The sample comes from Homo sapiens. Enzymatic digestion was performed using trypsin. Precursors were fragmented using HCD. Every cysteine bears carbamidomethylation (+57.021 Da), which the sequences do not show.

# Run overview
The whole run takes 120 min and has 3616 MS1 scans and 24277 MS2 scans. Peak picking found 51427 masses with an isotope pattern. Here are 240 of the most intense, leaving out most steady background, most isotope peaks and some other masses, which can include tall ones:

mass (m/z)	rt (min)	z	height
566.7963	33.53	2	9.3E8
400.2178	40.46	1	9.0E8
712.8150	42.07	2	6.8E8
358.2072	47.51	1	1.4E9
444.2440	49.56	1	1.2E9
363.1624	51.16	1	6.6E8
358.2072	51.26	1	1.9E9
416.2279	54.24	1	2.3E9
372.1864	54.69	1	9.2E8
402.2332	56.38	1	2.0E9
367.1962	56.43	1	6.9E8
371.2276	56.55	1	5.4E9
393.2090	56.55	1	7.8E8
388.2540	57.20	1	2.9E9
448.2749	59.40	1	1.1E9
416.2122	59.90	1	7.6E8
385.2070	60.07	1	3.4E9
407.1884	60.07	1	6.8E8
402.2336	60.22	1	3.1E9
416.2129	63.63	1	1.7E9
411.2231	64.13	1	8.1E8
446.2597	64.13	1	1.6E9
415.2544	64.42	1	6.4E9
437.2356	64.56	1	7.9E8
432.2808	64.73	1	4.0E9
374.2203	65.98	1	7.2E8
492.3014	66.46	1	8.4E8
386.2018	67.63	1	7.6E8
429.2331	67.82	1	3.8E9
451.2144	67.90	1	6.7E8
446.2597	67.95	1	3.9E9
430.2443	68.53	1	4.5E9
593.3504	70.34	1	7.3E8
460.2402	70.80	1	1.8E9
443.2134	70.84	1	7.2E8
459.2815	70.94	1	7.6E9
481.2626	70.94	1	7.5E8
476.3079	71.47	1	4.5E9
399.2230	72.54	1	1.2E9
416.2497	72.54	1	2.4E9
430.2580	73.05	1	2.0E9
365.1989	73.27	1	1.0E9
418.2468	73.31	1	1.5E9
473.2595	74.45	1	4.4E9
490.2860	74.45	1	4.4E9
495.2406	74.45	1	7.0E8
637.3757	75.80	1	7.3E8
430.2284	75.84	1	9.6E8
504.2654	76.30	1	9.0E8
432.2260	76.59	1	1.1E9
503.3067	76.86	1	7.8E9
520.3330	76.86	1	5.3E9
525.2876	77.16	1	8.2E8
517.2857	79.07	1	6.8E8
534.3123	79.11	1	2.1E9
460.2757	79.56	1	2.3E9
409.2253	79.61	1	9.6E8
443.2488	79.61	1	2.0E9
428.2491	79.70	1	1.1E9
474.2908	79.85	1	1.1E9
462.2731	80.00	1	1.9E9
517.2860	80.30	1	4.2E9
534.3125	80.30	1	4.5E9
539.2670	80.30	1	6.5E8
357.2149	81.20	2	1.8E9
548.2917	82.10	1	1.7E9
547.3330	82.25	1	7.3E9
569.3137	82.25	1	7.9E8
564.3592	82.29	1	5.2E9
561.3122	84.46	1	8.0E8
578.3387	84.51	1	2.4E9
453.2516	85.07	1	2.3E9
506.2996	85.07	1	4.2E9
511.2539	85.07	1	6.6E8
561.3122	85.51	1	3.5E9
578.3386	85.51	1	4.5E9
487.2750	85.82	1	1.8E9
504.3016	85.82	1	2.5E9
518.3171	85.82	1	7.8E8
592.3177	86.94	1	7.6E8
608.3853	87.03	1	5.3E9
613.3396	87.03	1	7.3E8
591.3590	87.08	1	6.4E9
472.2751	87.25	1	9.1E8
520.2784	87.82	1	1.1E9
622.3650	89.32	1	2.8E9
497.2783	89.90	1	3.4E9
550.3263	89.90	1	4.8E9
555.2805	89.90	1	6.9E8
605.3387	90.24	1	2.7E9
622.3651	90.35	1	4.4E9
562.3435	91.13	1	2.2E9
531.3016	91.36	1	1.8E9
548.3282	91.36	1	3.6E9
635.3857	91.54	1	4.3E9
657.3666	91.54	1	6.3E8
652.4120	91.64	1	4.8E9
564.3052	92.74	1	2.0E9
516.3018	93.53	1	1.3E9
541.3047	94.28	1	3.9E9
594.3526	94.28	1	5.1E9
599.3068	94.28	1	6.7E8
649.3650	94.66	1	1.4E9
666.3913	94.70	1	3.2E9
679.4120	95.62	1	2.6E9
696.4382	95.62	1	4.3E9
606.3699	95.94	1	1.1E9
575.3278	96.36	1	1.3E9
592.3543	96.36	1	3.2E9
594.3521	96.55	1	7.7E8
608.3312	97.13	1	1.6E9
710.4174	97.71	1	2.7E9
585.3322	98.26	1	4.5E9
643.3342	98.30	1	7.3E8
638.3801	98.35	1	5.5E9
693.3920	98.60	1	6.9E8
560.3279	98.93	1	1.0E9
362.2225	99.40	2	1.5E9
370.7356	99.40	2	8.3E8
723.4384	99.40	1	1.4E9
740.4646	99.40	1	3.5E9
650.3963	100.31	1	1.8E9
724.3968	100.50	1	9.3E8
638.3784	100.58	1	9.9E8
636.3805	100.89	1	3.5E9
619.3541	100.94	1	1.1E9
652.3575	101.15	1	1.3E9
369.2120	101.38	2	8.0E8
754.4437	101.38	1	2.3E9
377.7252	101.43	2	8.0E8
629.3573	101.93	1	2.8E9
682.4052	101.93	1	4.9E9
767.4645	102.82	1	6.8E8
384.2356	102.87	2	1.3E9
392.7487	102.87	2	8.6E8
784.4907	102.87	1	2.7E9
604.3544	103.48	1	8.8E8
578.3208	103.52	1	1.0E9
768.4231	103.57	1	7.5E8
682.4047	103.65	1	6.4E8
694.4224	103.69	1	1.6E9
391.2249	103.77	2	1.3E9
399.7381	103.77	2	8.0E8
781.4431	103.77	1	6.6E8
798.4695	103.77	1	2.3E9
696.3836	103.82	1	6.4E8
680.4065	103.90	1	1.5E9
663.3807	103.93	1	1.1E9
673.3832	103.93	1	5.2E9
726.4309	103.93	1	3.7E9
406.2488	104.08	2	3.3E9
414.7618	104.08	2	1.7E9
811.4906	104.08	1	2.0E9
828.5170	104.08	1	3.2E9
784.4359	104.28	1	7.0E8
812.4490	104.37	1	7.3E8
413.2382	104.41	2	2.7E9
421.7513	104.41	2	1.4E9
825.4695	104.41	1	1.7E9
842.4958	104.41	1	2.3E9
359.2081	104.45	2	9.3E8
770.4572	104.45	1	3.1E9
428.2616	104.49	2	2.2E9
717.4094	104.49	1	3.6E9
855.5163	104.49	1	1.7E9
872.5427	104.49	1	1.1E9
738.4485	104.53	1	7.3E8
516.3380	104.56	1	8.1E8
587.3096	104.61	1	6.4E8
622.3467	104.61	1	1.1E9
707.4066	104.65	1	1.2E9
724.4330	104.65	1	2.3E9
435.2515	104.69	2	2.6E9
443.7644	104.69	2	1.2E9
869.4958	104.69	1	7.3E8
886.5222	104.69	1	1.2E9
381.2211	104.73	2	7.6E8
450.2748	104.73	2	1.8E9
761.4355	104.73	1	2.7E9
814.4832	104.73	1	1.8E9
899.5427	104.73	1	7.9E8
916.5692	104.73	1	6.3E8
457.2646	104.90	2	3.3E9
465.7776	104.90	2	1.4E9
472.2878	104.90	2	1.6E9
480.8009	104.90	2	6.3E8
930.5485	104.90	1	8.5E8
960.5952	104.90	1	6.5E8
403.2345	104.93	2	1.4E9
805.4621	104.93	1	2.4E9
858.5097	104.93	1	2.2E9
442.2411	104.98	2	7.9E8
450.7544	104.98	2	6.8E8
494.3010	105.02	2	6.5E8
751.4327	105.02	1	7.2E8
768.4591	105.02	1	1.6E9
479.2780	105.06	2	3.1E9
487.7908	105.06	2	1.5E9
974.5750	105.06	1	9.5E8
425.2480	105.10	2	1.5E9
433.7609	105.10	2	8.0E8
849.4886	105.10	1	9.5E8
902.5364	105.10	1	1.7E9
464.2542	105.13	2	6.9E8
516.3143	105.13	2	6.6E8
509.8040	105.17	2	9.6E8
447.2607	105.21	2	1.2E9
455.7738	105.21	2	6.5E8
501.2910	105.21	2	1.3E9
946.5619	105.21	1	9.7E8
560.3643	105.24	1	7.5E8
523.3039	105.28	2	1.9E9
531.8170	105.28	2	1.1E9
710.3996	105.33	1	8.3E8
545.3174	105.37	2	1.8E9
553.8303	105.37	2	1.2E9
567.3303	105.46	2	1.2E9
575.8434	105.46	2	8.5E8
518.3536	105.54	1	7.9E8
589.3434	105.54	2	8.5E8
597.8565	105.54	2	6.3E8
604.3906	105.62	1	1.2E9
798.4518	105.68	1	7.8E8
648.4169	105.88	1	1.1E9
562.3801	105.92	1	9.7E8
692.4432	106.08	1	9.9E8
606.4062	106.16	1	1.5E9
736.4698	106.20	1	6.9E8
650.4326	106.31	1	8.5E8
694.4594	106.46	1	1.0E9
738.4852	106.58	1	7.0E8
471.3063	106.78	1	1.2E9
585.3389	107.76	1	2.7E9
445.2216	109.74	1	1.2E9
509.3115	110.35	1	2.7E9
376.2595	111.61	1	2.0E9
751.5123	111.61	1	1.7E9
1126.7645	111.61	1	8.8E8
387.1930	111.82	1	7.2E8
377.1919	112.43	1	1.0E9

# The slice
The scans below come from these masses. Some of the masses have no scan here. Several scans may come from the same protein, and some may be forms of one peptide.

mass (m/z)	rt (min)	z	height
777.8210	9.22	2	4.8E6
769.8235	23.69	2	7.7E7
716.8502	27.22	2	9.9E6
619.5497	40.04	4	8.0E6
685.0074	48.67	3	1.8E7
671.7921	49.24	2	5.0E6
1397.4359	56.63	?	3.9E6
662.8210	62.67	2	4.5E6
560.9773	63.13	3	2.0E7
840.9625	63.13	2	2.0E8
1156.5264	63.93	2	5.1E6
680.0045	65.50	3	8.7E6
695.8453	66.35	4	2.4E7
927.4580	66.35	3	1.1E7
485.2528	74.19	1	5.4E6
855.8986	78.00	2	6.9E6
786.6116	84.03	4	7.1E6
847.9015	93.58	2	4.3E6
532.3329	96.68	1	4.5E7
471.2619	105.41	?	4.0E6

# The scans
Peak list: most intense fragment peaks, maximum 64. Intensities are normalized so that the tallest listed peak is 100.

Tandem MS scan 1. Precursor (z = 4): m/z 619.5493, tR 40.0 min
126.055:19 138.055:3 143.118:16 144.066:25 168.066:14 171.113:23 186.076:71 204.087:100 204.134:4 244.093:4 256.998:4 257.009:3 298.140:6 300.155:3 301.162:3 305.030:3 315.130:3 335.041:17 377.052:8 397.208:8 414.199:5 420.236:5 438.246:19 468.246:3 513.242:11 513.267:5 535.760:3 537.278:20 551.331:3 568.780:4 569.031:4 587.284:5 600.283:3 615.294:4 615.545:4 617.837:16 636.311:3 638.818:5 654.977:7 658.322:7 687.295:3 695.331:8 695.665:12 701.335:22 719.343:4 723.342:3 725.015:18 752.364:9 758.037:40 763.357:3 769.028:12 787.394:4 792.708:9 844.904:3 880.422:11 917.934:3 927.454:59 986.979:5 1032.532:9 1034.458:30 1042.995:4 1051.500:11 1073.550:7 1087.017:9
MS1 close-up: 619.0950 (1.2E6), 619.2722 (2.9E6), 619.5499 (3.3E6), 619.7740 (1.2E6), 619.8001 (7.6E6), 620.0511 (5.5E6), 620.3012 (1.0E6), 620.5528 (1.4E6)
Ranked matches: not identified

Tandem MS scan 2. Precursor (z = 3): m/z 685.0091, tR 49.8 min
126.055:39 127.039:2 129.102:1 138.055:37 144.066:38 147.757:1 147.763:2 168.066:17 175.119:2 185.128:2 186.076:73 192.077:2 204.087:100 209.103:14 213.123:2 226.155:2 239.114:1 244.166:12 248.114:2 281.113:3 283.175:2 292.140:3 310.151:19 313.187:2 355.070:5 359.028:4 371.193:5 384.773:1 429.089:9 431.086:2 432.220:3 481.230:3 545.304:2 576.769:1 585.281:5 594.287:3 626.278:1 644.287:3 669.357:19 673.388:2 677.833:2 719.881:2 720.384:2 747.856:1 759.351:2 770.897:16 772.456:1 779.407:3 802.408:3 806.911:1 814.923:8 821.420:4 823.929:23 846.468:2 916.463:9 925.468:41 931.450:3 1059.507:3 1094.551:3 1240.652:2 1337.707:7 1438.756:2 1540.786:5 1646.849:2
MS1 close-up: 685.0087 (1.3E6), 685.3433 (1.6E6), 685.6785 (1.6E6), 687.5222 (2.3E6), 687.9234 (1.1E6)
Ranked matches:
1. AHTPPGNAEVTTNIPK with O-linked sugar of composition HexNAc2 (+406.159 Da); the site is not settled, 90%
Identified fragments: y1-H2O+ at 129.10 | HexNAc fragment at 138.06 | HexNAc fragment at 144.07 | HexNAc-2H2O at 168.07 | HexNAc-H2O at 186.08 | HexNAc at 204.09 | b2+ at 209.10 | y2-H2O+ at 226.16 | int. HT at 239.11 | y2+ at 244.17 | b3-H2O+ at 292.14 | b3+ at 310.15 | y13++ at 669.36 | y6+ at 673.39 | y14++ at 719.88 | y14++ 13C at 720.38 | y7+ at 772.46 | y15-H2O++ at 779.41 | Y0++ at 823.93 | Y1++ at 925.47 | y12+ at 1240.65 | y13+ at 1337.71 | y14+ at 1438.76 | Y0+ at 1646.85

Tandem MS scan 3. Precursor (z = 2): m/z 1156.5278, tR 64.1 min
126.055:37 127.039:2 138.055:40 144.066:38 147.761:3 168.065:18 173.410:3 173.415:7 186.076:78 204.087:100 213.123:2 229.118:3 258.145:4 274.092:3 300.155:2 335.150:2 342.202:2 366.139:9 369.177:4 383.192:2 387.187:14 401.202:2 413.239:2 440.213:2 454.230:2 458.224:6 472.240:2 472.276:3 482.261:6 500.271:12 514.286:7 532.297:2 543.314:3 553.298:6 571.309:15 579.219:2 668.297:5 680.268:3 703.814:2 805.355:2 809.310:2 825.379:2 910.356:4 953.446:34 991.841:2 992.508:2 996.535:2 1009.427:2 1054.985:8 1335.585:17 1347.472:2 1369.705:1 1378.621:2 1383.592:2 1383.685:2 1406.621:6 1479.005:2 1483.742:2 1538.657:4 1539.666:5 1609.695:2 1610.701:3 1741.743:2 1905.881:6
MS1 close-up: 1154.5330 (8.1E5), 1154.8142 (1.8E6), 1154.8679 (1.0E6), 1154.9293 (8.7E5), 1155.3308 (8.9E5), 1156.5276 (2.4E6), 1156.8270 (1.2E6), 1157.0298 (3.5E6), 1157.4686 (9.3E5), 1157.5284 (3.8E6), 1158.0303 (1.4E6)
Ranked matches: unidentified

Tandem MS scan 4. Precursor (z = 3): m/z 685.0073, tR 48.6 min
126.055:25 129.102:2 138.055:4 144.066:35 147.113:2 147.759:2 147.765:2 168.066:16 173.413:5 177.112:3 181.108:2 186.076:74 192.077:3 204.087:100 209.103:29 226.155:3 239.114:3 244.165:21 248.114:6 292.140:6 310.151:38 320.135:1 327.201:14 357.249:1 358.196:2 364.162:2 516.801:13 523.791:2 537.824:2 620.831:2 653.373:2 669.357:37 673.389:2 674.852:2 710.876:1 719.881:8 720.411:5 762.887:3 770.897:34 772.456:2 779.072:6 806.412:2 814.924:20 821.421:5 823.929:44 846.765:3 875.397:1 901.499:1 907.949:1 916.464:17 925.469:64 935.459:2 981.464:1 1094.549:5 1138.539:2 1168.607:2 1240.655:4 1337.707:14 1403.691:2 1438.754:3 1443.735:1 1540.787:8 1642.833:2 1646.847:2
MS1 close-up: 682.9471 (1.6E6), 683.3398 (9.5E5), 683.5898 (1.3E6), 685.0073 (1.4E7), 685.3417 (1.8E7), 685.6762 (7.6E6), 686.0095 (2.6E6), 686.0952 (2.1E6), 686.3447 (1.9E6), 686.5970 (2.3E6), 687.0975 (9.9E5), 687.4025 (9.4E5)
Ranked matches: unknown

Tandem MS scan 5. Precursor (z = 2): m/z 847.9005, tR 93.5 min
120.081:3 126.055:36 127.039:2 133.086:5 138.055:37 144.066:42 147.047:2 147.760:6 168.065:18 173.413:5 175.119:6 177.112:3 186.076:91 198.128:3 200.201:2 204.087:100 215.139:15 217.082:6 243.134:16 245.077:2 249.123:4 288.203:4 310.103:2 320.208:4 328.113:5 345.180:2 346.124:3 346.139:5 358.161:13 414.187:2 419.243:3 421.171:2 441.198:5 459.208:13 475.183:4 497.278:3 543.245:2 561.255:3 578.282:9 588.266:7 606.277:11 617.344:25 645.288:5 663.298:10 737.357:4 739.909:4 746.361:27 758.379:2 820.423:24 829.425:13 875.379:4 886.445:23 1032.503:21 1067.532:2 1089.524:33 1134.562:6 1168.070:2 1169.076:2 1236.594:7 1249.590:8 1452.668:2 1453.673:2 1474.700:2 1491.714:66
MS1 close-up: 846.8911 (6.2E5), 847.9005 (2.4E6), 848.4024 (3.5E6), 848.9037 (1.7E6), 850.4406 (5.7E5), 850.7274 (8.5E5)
Ranked matches:
1. LEDTFGPDPTMIR with O-linked sugar of composition HexNAc1 (+203.079 Da) (unlocalised), 90%
Identified fragments: imm F at 120.08 | HexNAc fragment at 138.06 | HexNAc fragment at 144.07 | HexNAc-2H2O at 168.07 | y1+ at 175.12 | HexNAc-H2O at 186.08 | HexNAc at 204.09 | a2+ at 215.14 | int. DT at 217.08 | b2+ at 243.13 | int. ED at 245.08 | int. TF at 249.12 | y2+ at 288.20 | int. EDT-H2O at 328.11 | int. EDT at 346.12 | b3+ at 358.16 | y3+ at 419.24 | int. DTFG at 421.17 | b4-H2O+ at 441.20 | b4+ at 459.21 | a5+ at 578.28 | b5-H2O+ at 588.27 | b5+ at 606.28 | y5+ at 617.34 | b6-H2O+ at 645.29 | b6+ at 663.30 | Y0++ at 746.36 | y7+ at 829.43 | b8+ at 875.38 | y8+ at 886.45 | y10+ at 1134.56 | y11+ at 1249.59 | Y0+ at 1491.71

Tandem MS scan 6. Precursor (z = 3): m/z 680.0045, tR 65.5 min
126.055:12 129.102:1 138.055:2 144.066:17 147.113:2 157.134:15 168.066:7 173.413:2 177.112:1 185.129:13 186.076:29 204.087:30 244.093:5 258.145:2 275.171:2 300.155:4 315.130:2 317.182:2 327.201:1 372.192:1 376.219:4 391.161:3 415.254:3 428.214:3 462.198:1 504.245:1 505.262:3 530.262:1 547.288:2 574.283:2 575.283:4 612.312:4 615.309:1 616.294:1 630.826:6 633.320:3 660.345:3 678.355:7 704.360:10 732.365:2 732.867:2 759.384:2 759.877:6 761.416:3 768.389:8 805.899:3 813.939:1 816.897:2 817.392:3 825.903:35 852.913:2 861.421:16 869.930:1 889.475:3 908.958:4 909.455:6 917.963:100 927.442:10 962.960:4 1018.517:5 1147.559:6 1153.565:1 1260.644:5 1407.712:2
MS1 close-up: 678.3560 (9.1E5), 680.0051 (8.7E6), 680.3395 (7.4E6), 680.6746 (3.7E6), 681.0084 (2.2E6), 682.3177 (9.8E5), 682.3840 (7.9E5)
Ranked matches: none found

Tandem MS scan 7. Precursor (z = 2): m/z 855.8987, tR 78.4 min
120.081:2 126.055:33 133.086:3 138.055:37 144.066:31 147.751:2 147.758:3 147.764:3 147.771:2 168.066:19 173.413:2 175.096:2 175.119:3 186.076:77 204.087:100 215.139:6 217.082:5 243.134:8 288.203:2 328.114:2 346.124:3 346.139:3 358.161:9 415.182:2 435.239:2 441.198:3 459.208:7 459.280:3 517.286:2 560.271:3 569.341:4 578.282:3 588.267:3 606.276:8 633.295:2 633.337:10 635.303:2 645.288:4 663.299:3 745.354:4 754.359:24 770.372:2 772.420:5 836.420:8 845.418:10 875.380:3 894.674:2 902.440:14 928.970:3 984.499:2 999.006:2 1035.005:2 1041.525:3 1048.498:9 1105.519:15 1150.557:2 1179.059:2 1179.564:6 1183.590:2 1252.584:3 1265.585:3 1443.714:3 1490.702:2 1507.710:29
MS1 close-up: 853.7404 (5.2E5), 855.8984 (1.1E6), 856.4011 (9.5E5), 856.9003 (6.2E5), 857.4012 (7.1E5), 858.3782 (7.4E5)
Ranked matches:
1. LEDTFGPDPT[HexNAc]M[Oxidation]IR, 90%
Identified fragments: imm F at 120.08 | y1+ at 175.12 | a2+ at 215.14 | b2+ at 243.13 | y2+ at 288.20 | b3+ at 358.16 | y3+ at 435.24 | b4-H2O+ at 441.20 | b4+ at 459.21 | a5+ at 578.28 | b5-H2O+ at 588.27 | b5+ at 606.28 | a6+ at 635.30 | b6-H2O+ at 645.29 | b6+ at 663.30 | y5-CH4SO+ at 772.42 | y5+ at 836.42 | b8+ at 875.38 | y7-CH4SO+ at 984.50 | y8-CH4SO+ at 1041.53 | y7+ at 1048.50 | y8+ at 1105.52 | y9+ at 1252.58

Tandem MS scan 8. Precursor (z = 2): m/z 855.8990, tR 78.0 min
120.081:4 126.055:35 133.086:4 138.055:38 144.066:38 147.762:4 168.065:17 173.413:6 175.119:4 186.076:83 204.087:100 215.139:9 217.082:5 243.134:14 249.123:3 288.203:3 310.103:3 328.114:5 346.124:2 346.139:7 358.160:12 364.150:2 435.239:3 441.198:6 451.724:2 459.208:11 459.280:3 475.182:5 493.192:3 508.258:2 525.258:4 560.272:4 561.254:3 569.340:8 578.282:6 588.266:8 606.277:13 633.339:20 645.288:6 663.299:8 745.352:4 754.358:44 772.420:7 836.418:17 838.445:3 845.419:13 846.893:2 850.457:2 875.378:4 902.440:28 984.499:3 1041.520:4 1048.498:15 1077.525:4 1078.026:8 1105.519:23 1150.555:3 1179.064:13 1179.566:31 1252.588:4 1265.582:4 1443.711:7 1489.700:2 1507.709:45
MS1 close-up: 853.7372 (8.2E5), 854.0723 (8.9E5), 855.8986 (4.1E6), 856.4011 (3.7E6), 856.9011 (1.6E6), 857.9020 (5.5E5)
Ranked matches:
1. LEDTFGPDPTM[Oxidation]IR with O-linked sugar of composition HexNAc1 (+203.079 Da) (unlocalised), 90%
Identified fragments: imm F at 120.08 | HexNAc fragment at 138.06 | HexNAc fragment at 144.07 | HexNAc-2H2O at 168.07 | y1+ at 175.12 | HexNAc-H2O at 186.08 | HexNAc at 204.09 | a2+ at 215.14 | int. DT at 217.08 | b2+ at 243.13 | int. TF at 249.12 | y2+ at 288.20 | int. EDT-H2O at 328.11 | int. EDT at 346.12 | int. DTF-H2O at 346.14 | b3+ at 358.16 | int. DTF at 364.15 | y3+ at 435.24 | b4-H2O+ at 441.20 | y8++ at 451.72 | b4+ at 459.21 | int. EDTF at 493.19 | y9++ at 525.26 | y5-CH4SO+ at 569.34 | a5+ at 578.28 | b5-H2O+ at 588.27 | b5+ at 606.28 | y5+ at 633.34 | b6-H2O+ at 645.29 | b6+ at 663.30 | Y0++ at 754.36 | y8-CH4SO+ at 838.45 | y7+ at 845.42 | b8+ at 875.38 | y8+ at 902.44 | y10+ at 1150.56 | y11+ at 1265.58 | Y0+ at 1507.71

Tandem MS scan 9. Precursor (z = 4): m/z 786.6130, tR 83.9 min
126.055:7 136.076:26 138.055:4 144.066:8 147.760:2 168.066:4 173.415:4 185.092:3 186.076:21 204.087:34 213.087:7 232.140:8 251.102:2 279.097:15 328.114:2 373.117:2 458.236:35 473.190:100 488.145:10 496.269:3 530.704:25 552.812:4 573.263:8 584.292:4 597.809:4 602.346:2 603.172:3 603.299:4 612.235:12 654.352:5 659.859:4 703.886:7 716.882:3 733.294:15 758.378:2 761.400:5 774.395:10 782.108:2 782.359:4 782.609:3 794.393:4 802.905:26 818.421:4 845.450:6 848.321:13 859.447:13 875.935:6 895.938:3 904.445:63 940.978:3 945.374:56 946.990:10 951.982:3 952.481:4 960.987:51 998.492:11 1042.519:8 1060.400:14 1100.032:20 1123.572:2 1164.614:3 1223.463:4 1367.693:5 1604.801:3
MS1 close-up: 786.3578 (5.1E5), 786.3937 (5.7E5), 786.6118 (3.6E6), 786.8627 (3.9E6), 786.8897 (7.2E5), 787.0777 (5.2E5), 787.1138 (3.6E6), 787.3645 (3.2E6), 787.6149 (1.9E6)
Ranked matches:
1. T[HexNAc]LVRPSEHALVDNDGLYDPDCDPEGR, 55%
2. TLVRPS[HexNAc]EHALVDNDGLYDPDCDPEGR, 30%
3. none of these, 15%
The doubt is over which residue is modified.
Identified fragments for the leading candidate: imm Y at 136.08 | int. PS at 185.09 | int. DP at 213.09 | y2+ at 232.14 | int. YD-CO at 251.10 | int. YD at 279.10 | int. DPD at 328.11 | int. PDC at 373.12 | y4+ at 458.24 | y8++ at 473.19 | int. DPDC at 488.15 | y9++ at 530.70 | y5+ at 573.26 | b14+++ at 584.29 | b9++ at 597.81 | b15+++ at 603.30 | y10++ at 612.24 | b10++ at 654.35 | b11++ at 703.89 | y6+ at 733.29 | b12++ at 761.40 | precursor-H2O++++ at 782.11 | precursor-NH3++++ at 782.36 | precursor-NH3++++ 13C at 782.61 | b13++ at 818.42 | y7+ at 848.32 | b14++ at 875.94 | b15-NH3++ at 895.94 | b15++ at 904.45 | y8+ at 945.37 | b16-H2O++ at 951.98 | b16-NH3++ at 952.48 | b16++ at 960.99 | b17++ at 1042.52 | y9+ at 1060.40 | b18++ at 1100.03 | b8+ at 1123.57 | y10+ at 1223.46

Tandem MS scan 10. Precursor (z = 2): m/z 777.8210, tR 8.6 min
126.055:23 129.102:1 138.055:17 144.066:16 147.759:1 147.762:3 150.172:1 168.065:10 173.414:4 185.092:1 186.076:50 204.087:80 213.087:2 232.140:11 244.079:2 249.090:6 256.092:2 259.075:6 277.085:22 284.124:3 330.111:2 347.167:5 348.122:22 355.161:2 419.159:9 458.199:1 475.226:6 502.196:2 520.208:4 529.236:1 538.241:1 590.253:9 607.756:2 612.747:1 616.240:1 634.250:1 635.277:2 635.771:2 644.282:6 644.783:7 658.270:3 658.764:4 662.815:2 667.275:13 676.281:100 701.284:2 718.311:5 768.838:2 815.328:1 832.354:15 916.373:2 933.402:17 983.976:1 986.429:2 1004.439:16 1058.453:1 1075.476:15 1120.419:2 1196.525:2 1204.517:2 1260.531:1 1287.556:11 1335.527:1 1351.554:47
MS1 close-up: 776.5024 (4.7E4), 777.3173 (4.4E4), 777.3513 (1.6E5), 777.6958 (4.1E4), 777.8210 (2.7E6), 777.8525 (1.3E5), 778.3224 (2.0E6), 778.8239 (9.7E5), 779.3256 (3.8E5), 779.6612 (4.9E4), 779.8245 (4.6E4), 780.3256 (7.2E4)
Ranked matches:
1. M[Oxidation]EAAT[Glycan:O-HexNAc1]NQDQDGR, 90%
Identified fragments: HexNAc fragment at 138.06 | HexNAc fragment at 144.07 | HexNAc-2H2O at 168.07 | HexNAc-H2O at 186.08 | HexNAc at 204.09 | b2-CH4SO+ at 213.09 | y2+ at 232.14 | a2+ at 249.09 | b2-H2O+ at 259.08 | b2+ at 277.09 | b3-CH4SO+ at 284.12 | b3-H2O+ at 330.11 | y3+ at 347.17 | b3+ at 348.12 | b4-CH4SO+ at 355.16 | b4+ at 419.16 | y4-NH3+ at 458.20 | y4+ at 475.23 | b5-H2O+ at 502.20 | b5+ at 520.21 | y10-H2O++ at 529.24 | y10++ at 538.24 | y5+ at 590.25 | b6-H2O+ at 616.24 | b6+ at 634.25 | Y0++ at 676.28 | y6-NH3+ at 701.28 | y6+ at 718.31 | y7-NH3+ at 815.33 | y7+ at 832.35 | y8-NH3+ at 916.37 | y8+ at 933.40 | y9-H2O+ at 986.43 | y9+ at 1004.44 | y10-NH3+ at 1058.45 | y10+ at 1075.48 | b10+ at 1120.42 | y11+ at 1204.52 | Y0+ at 1351.55

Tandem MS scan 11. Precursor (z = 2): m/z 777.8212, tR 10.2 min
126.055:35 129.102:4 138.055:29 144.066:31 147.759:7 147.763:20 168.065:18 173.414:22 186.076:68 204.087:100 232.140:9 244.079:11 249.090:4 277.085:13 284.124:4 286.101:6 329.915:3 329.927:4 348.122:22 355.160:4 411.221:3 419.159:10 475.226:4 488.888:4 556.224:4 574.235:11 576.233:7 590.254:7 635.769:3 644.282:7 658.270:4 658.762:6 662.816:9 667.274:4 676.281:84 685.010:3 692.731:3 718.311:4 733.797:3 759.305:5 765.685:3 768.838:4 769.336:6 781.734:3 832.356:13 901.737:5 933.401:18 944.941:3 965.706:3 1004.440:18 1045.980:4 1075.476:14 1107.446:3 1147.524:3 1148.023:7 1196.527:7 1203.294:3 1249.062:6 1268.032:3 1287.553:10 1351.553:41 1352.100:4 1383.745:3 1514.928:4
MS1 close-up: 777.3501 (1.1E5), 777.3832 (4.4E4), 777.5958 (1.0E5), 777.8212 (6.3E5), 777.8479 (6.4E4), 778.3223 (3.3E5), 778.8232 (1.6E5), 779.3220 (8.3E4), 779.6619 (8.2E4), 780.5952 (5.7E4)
Ranked matches:
1. M[Oxidation]EAAT[Glycan:O-HexNAc1]NQDQDGR, 90%
Identified fragments: HexNAc fragment at 138.06 | HexNAc fragment at 144.07 | HexNAc-2H2O at 168.07 | HexNAc-H2O at 186.08 | HexNAc at 204.09 | y2+ at 232.14 | a2+ at 249.09 | b2+ at 277.09 | b3-CH4SO+ at 284.12 | b3+ at 348.12 | b4-CH4SO+ at 355.16 | b4+ at 419.16 | y4+ at 475.23 | y5+ at 590.25 | Y0++ at 676.28 | y6+ at 718.31 | y7+ at 832.36 | y8+ at 933.40 | y9+ at 1004.44 | y10+ at 1075.48 | Y0+ at 1351.55

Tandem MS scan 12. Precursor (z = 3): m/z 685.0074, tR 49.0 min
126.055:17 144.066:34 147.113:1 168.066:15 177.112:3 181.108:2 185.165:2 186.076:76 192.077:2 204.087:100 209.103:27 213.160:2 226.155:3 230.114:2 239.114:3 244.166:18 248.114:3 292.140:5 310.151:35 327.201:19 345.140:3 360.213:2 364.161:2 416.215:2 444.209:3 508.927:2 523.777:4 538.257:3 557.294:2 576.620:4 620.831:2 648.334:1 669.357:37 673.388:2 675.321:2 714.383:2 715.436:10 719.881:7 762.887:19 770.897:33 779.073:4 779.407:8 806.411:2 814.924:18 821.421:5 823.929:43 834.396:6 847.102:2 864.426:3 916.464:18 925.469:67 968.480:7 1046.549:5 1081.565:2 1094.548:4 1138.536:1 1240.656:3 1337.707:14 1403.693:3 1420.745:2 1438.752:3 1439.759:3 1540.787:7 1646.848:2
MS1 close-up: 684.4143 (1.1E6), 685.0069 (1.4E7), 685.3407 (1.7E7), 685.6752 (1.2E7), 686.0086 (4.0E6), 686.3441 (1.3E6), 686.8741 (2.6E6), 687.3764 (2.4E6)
Ranked matches: no peptide assigned

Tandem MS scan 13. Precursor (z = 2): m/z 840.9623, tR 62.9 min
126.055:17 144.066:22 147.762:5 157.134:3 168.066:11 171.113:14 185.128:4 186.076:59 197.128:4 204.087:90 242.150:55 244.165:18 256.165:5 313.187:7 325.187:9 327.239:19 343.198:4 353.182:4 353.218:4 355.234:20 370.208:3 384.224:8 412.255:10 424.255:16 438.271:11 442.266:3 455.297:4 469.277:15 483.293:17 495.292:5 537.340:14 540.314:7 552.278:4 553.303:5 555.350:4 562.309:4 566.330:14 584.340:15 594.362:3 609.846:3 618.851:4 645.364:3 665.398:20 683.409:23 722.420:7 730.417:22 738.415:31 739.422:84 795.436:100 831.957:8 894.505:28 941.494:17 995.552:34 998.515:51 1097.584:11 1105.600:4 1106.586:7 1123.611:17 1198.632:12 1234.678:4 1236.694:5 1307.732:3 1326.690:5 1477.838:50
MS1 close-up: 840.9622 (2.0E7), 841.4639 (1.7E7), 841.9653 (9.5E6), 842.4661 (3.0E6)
Ranked matches:
1. VAALQTVGPT[HexNAc]AGPAPK, 85%
2. none of these, 15%
Identified fragments: b2+ at 171.11 | b3+ at 242.15 | y2+ at 244.17 | int. AAL at 256.17 | int. ALQ at 313.19 | int. LQT-H2O at 325.19 | a4+ at 327.24 | int. LQT at 343.20 | b4+ at 355.23 | int. AALQ at 384.22 | y4+ at 412.26 | int. LQTV at 442.27 | a5+ at 455.30 | y5+ at 469.28 | b5+ at 483.29 | y6+ at 540.31 | b6-H2O+ at 566.33 | b6+ at 584.34 | b7-H2O+ at 665.40 | b7+ at 683.41 | b8-H2O+ at 722.42 | precursor-H2O++ at 831.96 | y8+ at 941.49 | y9+ at 998.52 | y10+ at 1097.58 | y11+ at 1198.63 | y12+ at 1326.69

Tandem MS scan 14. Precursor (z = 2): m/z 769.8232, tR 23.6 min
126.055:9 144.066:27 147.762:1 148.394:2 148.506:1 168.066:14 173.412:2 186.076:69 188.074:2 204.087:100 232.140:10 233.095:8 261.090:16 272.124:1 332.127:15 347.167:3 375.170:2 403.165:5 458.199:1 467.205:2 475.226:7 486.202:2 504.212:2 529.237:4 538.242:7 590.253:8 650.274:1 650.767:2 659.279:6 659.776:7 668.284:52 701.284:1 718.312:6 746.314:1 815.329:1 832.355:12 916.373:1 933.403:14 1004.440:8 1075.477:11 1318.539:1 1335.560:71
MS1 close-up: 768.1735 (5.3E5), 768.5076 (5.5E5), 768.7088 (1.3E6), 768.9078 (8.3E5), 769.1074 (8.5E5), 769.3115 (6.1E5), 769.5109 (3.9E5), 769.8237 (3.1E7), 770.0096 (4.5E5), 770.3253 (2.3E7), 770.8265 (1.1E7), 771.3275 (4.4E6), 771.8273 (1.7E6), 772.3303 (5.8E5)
Ranked matches: unknown

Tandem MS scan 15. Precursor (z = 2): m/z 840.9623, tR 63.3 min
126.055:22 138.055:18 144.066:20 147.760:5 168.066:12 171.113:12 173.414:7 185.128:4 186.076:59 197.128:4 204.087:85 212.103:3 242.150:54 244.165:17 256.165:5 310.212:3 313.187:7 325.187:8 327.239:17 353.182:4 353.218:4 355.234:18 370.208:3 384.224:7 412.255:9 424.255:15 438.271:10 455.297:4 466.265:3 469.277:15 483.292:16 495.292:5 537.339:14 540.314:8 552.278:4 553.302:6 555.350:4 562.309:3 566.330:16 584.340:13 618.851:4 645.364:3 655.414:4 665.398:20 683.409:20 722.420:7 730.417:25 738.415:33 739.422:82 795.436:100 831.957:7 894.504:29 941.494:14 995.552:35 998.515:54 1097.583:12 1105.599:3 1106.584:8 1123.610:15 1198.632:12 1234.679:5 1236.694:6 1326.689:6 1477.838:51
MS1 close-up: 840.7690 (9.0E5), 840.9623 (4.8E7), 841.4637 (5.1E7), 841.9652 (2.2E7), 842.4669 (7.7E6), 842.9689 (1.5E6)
Ranked matches:
1. VAALQTVGPTAGPAPK, carrying O-linked sugar of composition HexNAc1 (+203.079 Da) at an undetermined site, 90%
Identified fragments: HexNAc fragment at 138.06 | HexNAc fragment at 144.07 | HexNAc-2H2O at 168.07 | b2+ at 171.11 | int. AL at 185.13 | HexNAc-H2O at 186.08 | HexNAc at 204.09 | b3+ at 242.15 | y2+ at 244.17 | int. AAL at 256.17 | int. ALQ at 313.19 | a4+ at 327.24 | b4+ at 355.23 | int. AALQ at 384.22 | y4+ at 412.26 | a5+ at 455.30 | b5-NH3+ at 466.27 | y5+ at 469.28 | b5+ at 483.29 | y6+ at 540.31 | y12-H2O++ at 553.30 | y12++ at 562.31 | b6-H2O+ at 566.33 | b6+ at 584.34 | y13++ at 618.85 | y14-H2O++ at 645.36 | a7+ at 655.41 | b7-H2O+ at 665.40 | b7+ at 683.41 | b8-H2O+ at 722.42 | y8+ at 738.42 | Y0++ at 739.42 | y9+ at 795.44 | y10+ at 894.50 | y11+ at 995.55 | y12-H2O+ at 1105.60 | y12-NH3+ at 1106.58 | y12+ at 1123.61 | b14+ at 1234.68 | y13+ at 1236.69 | Y0+ at 1477.84

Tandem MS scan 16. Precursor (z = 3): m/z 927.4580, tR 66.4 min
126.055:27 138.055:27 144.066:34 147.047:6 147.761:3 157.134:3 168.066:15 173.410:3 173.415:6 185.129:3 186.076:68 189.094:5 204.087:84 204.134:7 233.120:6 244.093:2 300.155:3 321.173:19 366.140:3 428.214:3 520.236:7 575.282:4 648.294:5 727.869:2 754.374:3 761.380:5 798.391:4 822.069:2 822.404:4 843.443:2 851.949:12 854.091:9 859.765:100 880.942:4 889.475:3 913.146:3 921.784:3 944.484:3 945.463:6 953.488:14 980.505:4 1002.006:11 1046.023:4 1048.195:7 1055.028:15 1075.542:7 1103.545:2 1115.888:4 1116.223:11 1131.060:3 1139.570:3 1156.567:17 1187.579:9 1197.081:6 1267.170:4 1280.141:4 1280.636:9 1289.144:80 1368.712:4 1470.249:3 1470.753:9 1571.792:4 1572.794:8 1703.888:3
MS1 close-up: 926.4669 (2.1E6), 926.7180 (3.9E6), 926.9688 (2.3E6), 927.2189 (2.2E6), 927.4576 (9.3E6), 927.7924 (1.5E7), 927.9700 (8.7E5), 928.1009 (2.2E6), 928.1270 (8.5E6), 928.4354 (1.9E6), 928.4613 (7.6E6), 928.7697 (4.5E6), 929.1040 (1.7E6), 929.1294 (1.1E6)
Ranked matches: no peptide assigned

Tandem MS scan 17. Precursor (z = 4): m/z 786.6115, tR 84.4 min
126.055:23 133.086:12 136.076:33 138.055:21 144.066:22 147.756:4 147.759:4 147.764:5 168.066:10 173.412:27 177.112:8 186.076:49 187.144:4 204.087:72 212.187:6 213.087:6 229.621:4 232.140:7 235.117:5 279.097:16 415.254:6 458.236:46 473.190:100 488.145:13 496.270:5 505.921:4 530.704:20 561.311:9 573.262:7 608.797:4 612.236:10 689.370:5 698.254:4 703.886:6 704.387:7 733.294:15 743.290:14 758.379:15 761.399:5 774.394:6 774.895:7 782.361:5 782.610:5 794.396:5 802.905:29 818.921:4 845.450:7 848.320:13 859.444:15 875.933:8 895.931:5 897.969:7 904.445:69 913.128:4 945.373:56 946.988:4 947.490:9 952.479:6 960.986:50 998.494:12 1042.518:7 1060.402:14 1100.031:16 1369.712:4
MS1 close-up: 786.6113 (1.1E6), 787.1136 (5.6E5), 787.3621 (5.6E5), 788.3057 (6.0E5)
Ranked matches: not identified

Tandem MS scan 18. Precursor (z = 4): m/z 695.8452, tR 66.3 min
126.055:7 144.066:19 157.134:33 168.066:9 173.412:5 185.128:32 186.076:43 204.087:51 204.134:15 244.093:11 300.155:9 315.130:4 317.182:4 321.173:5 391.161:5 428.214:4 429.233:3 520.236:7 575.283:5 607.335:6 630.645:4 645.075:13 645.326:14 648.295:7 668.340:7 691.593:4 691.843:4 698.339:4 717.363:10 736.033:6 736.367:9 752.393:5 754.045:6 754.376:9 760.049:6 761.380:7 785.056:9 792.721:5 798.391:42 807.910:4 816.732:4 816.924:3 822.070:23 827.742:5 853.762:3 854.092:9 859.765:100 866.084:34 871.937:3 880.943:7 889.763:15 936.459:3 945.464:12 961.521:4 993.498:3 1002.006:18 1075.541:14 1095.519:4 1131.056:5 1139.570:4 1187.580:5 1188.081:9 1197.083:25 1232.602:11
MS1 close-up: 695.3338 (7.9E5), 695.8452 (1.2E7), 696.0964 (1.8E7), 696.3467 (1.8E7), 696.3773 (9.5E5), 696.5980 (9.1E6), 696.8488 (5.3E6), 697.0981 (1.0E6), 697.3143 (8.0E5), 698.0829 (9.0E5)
Ranked matches: unassigned

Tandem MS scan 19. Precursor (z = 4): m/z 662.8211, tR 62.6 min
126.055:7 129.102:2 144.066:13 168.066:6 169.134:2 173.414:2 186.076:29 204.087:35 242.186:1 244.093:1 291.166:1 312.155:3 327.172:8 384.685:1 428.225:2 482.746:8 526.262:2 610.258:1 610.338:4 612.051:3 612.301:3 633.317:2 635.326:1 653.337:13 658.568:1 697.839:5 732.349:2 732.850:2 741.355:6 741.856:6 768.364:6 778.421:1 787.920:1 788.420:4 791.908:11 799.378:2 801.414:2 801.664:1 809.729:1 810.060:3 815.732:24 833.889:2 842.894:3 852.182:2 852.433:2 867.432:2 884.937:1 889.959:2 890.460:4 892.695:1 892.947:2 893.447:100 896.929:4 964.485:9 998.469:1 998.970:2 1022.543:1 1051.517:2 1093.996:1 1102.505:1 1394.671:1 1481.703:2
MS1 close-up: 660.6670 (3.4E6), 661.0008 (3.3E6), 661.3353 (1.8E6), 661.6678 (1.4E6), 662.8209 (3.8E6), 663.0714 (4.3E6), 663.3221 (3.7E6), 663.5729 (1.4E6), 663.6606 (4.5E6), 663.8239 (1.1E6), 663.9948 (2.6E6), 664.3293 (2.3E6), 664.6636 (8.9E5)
Ranked matches:
1. LKQSRFFDEN[HexNAc]ESPVDPQHGSK, 35%
2. LKQSRFFDENES[HexNAc]PVDPQHGSK, 35%
3. LKQS[HexNAc]RFFDENESPVDPQHGSK, 5%
4. none of these, 25%
The doubt is over which residue is modified.
Identified fragments for the leading candidate: y1-H2O+ at 129.10 | b2+ at 242.19 | y3+ at 291.17 | y6++ at 327.17 | y7++ at 384.69 | y4+ at 428.23 | y9++ at 482.75 | y10++ at 526.26 | y6-H2O+ at 635.33 | y6+ at 653.34 | precursor-NH3++++ at 658.57 | y7+ at 768.36 | b11++ at 799.38 | b12-H2O++ at 833.89 | b12++ at 842.89 | y8+ at 867.43 | y9+ at 964.49 | b15++ at 998.47 | b15++ 13C at 998.97 | b8+ at 1022.54 | y10+ at 1051.52 | b17-NH3++ at 1102.51

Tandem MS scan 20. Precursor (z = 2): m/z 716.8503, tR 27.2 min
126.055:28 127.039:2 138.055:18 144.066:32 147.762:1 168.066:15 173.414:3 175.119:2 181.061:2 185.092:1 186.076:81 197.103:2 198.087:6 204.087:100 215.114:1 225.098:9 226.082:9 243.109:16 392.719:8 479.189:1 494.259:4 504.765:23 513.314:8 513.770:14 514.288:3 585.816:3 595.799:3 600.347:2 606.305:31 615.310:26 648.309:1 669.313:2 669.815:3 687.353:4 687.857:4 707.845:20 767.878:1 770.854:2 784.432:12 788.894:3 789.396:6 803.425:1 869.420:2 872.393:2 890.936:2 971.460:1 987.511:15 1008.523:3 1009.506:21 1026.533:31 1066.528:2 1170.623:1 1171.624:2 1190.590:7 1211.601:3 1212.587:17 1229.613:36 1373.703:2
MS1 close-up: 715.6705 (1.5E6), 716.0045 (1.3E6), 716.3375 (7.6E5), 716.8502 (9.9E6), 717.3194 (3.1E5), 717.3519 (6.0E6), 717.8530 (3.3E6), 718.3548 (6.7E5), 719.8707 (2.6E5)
Ranked matches:
1. QNPSSPLQR plus O-linked sugar of composition HexNAc2 (+406.159 Da), site not determined, 90%
Identified fragments: HexNAc fragment at 138.06 | HexNAc fragment at 144.07 | HexNAc-2H2O at 168.07 | y1+ at 175.12 | int. PS at 185.09 | HexNAc-H2O at 186.08 | HexNAc at 204.09 | a2+ at 215.11 | b2-H2O+ at 225.10 | b2-NH3+ at 226.08 | b2+ at 243.11 | y7++ at 392.72 | y4+ at 513.31 | Y0++ at 513.77 | y5+ at 600.35 | Y1++ at 615.31 | y7+ at 784.43 | Y0+ at 1026.53 | Y1+ at 1229.61

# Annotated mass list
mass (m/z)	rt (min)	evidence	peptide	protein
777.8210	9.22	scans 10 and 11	M[Oxidation]EAAT[Glycan:O-HexNAc1]NQDQDGR	LRRC8D
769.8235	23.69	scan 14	no label	-
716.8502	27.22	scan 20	QNPSSPLQR with O-linked sugar of composition HexNAc2 (+406.159 Da); the site is not settled	GOLM2
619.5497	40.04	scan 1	no label	-
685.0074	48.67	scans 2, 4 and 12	AHTPPGNAEVTTNIPK, carrying O-linked sugar of composition HexNAc2 (+406.159 Da) at an undetermined site	LRRC8D
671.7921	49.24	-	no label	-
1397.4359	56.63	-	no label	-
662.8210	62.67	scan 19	LKQSRFFDEN[HexNAc]ESPVDPQHGSK (only a guess)	GOLM2, if the peptide is right
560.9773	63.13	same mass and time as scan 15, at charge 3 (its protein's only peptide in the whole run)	VAALQTVGPTAGPAPK, carrying O-linked sugar of composition HexNAc1 (+203.079 Da) at an undetermined site	KIAA2013 (rests on one peptide)
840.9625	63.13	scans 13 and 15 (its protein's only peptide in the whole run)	VAALQTVGPTAGPAPK + O-linked sugar of composition HexNAc1 (+203.079 Da) (site open)	KIAA2013 (rests on one peptide)
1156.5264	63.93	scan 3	no label	-
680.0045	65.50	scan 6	no label	-
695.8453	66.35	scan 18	no label	-
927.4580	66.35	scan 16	no label	-
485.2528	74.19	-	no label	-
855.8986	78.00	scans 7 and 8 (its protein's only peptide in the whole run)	LEDTFGPDPTM[Oxidation]IR and O-linked sugar of composition HexNAc1 (+203.079 Da), position not fixed by the fragments	CCN2 (rests on one peptide)
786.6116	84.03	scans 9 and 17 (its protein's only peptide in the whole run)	T[HexNAc]LVRPSEHALVDNDGLYDPDCDPEGR (site uncertain)	TACSTD2 (rests on one peptide)
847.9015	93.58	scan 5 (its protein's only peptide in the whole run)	LEDTFGPDPTMIR + O-linked sugar of composition HexNAc1 (+203.079 Da) (site open)	CCN2 (rests on one peptide)
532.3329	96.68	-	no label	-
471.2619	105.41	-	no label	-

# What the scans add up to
- Scans 2, 10 and 11: 2 peptides of Volume-regulated anion channel subunit LRRC8D (LRRC8D, Q7L1W4). These scans cover residues 66-93 of its 858 residues.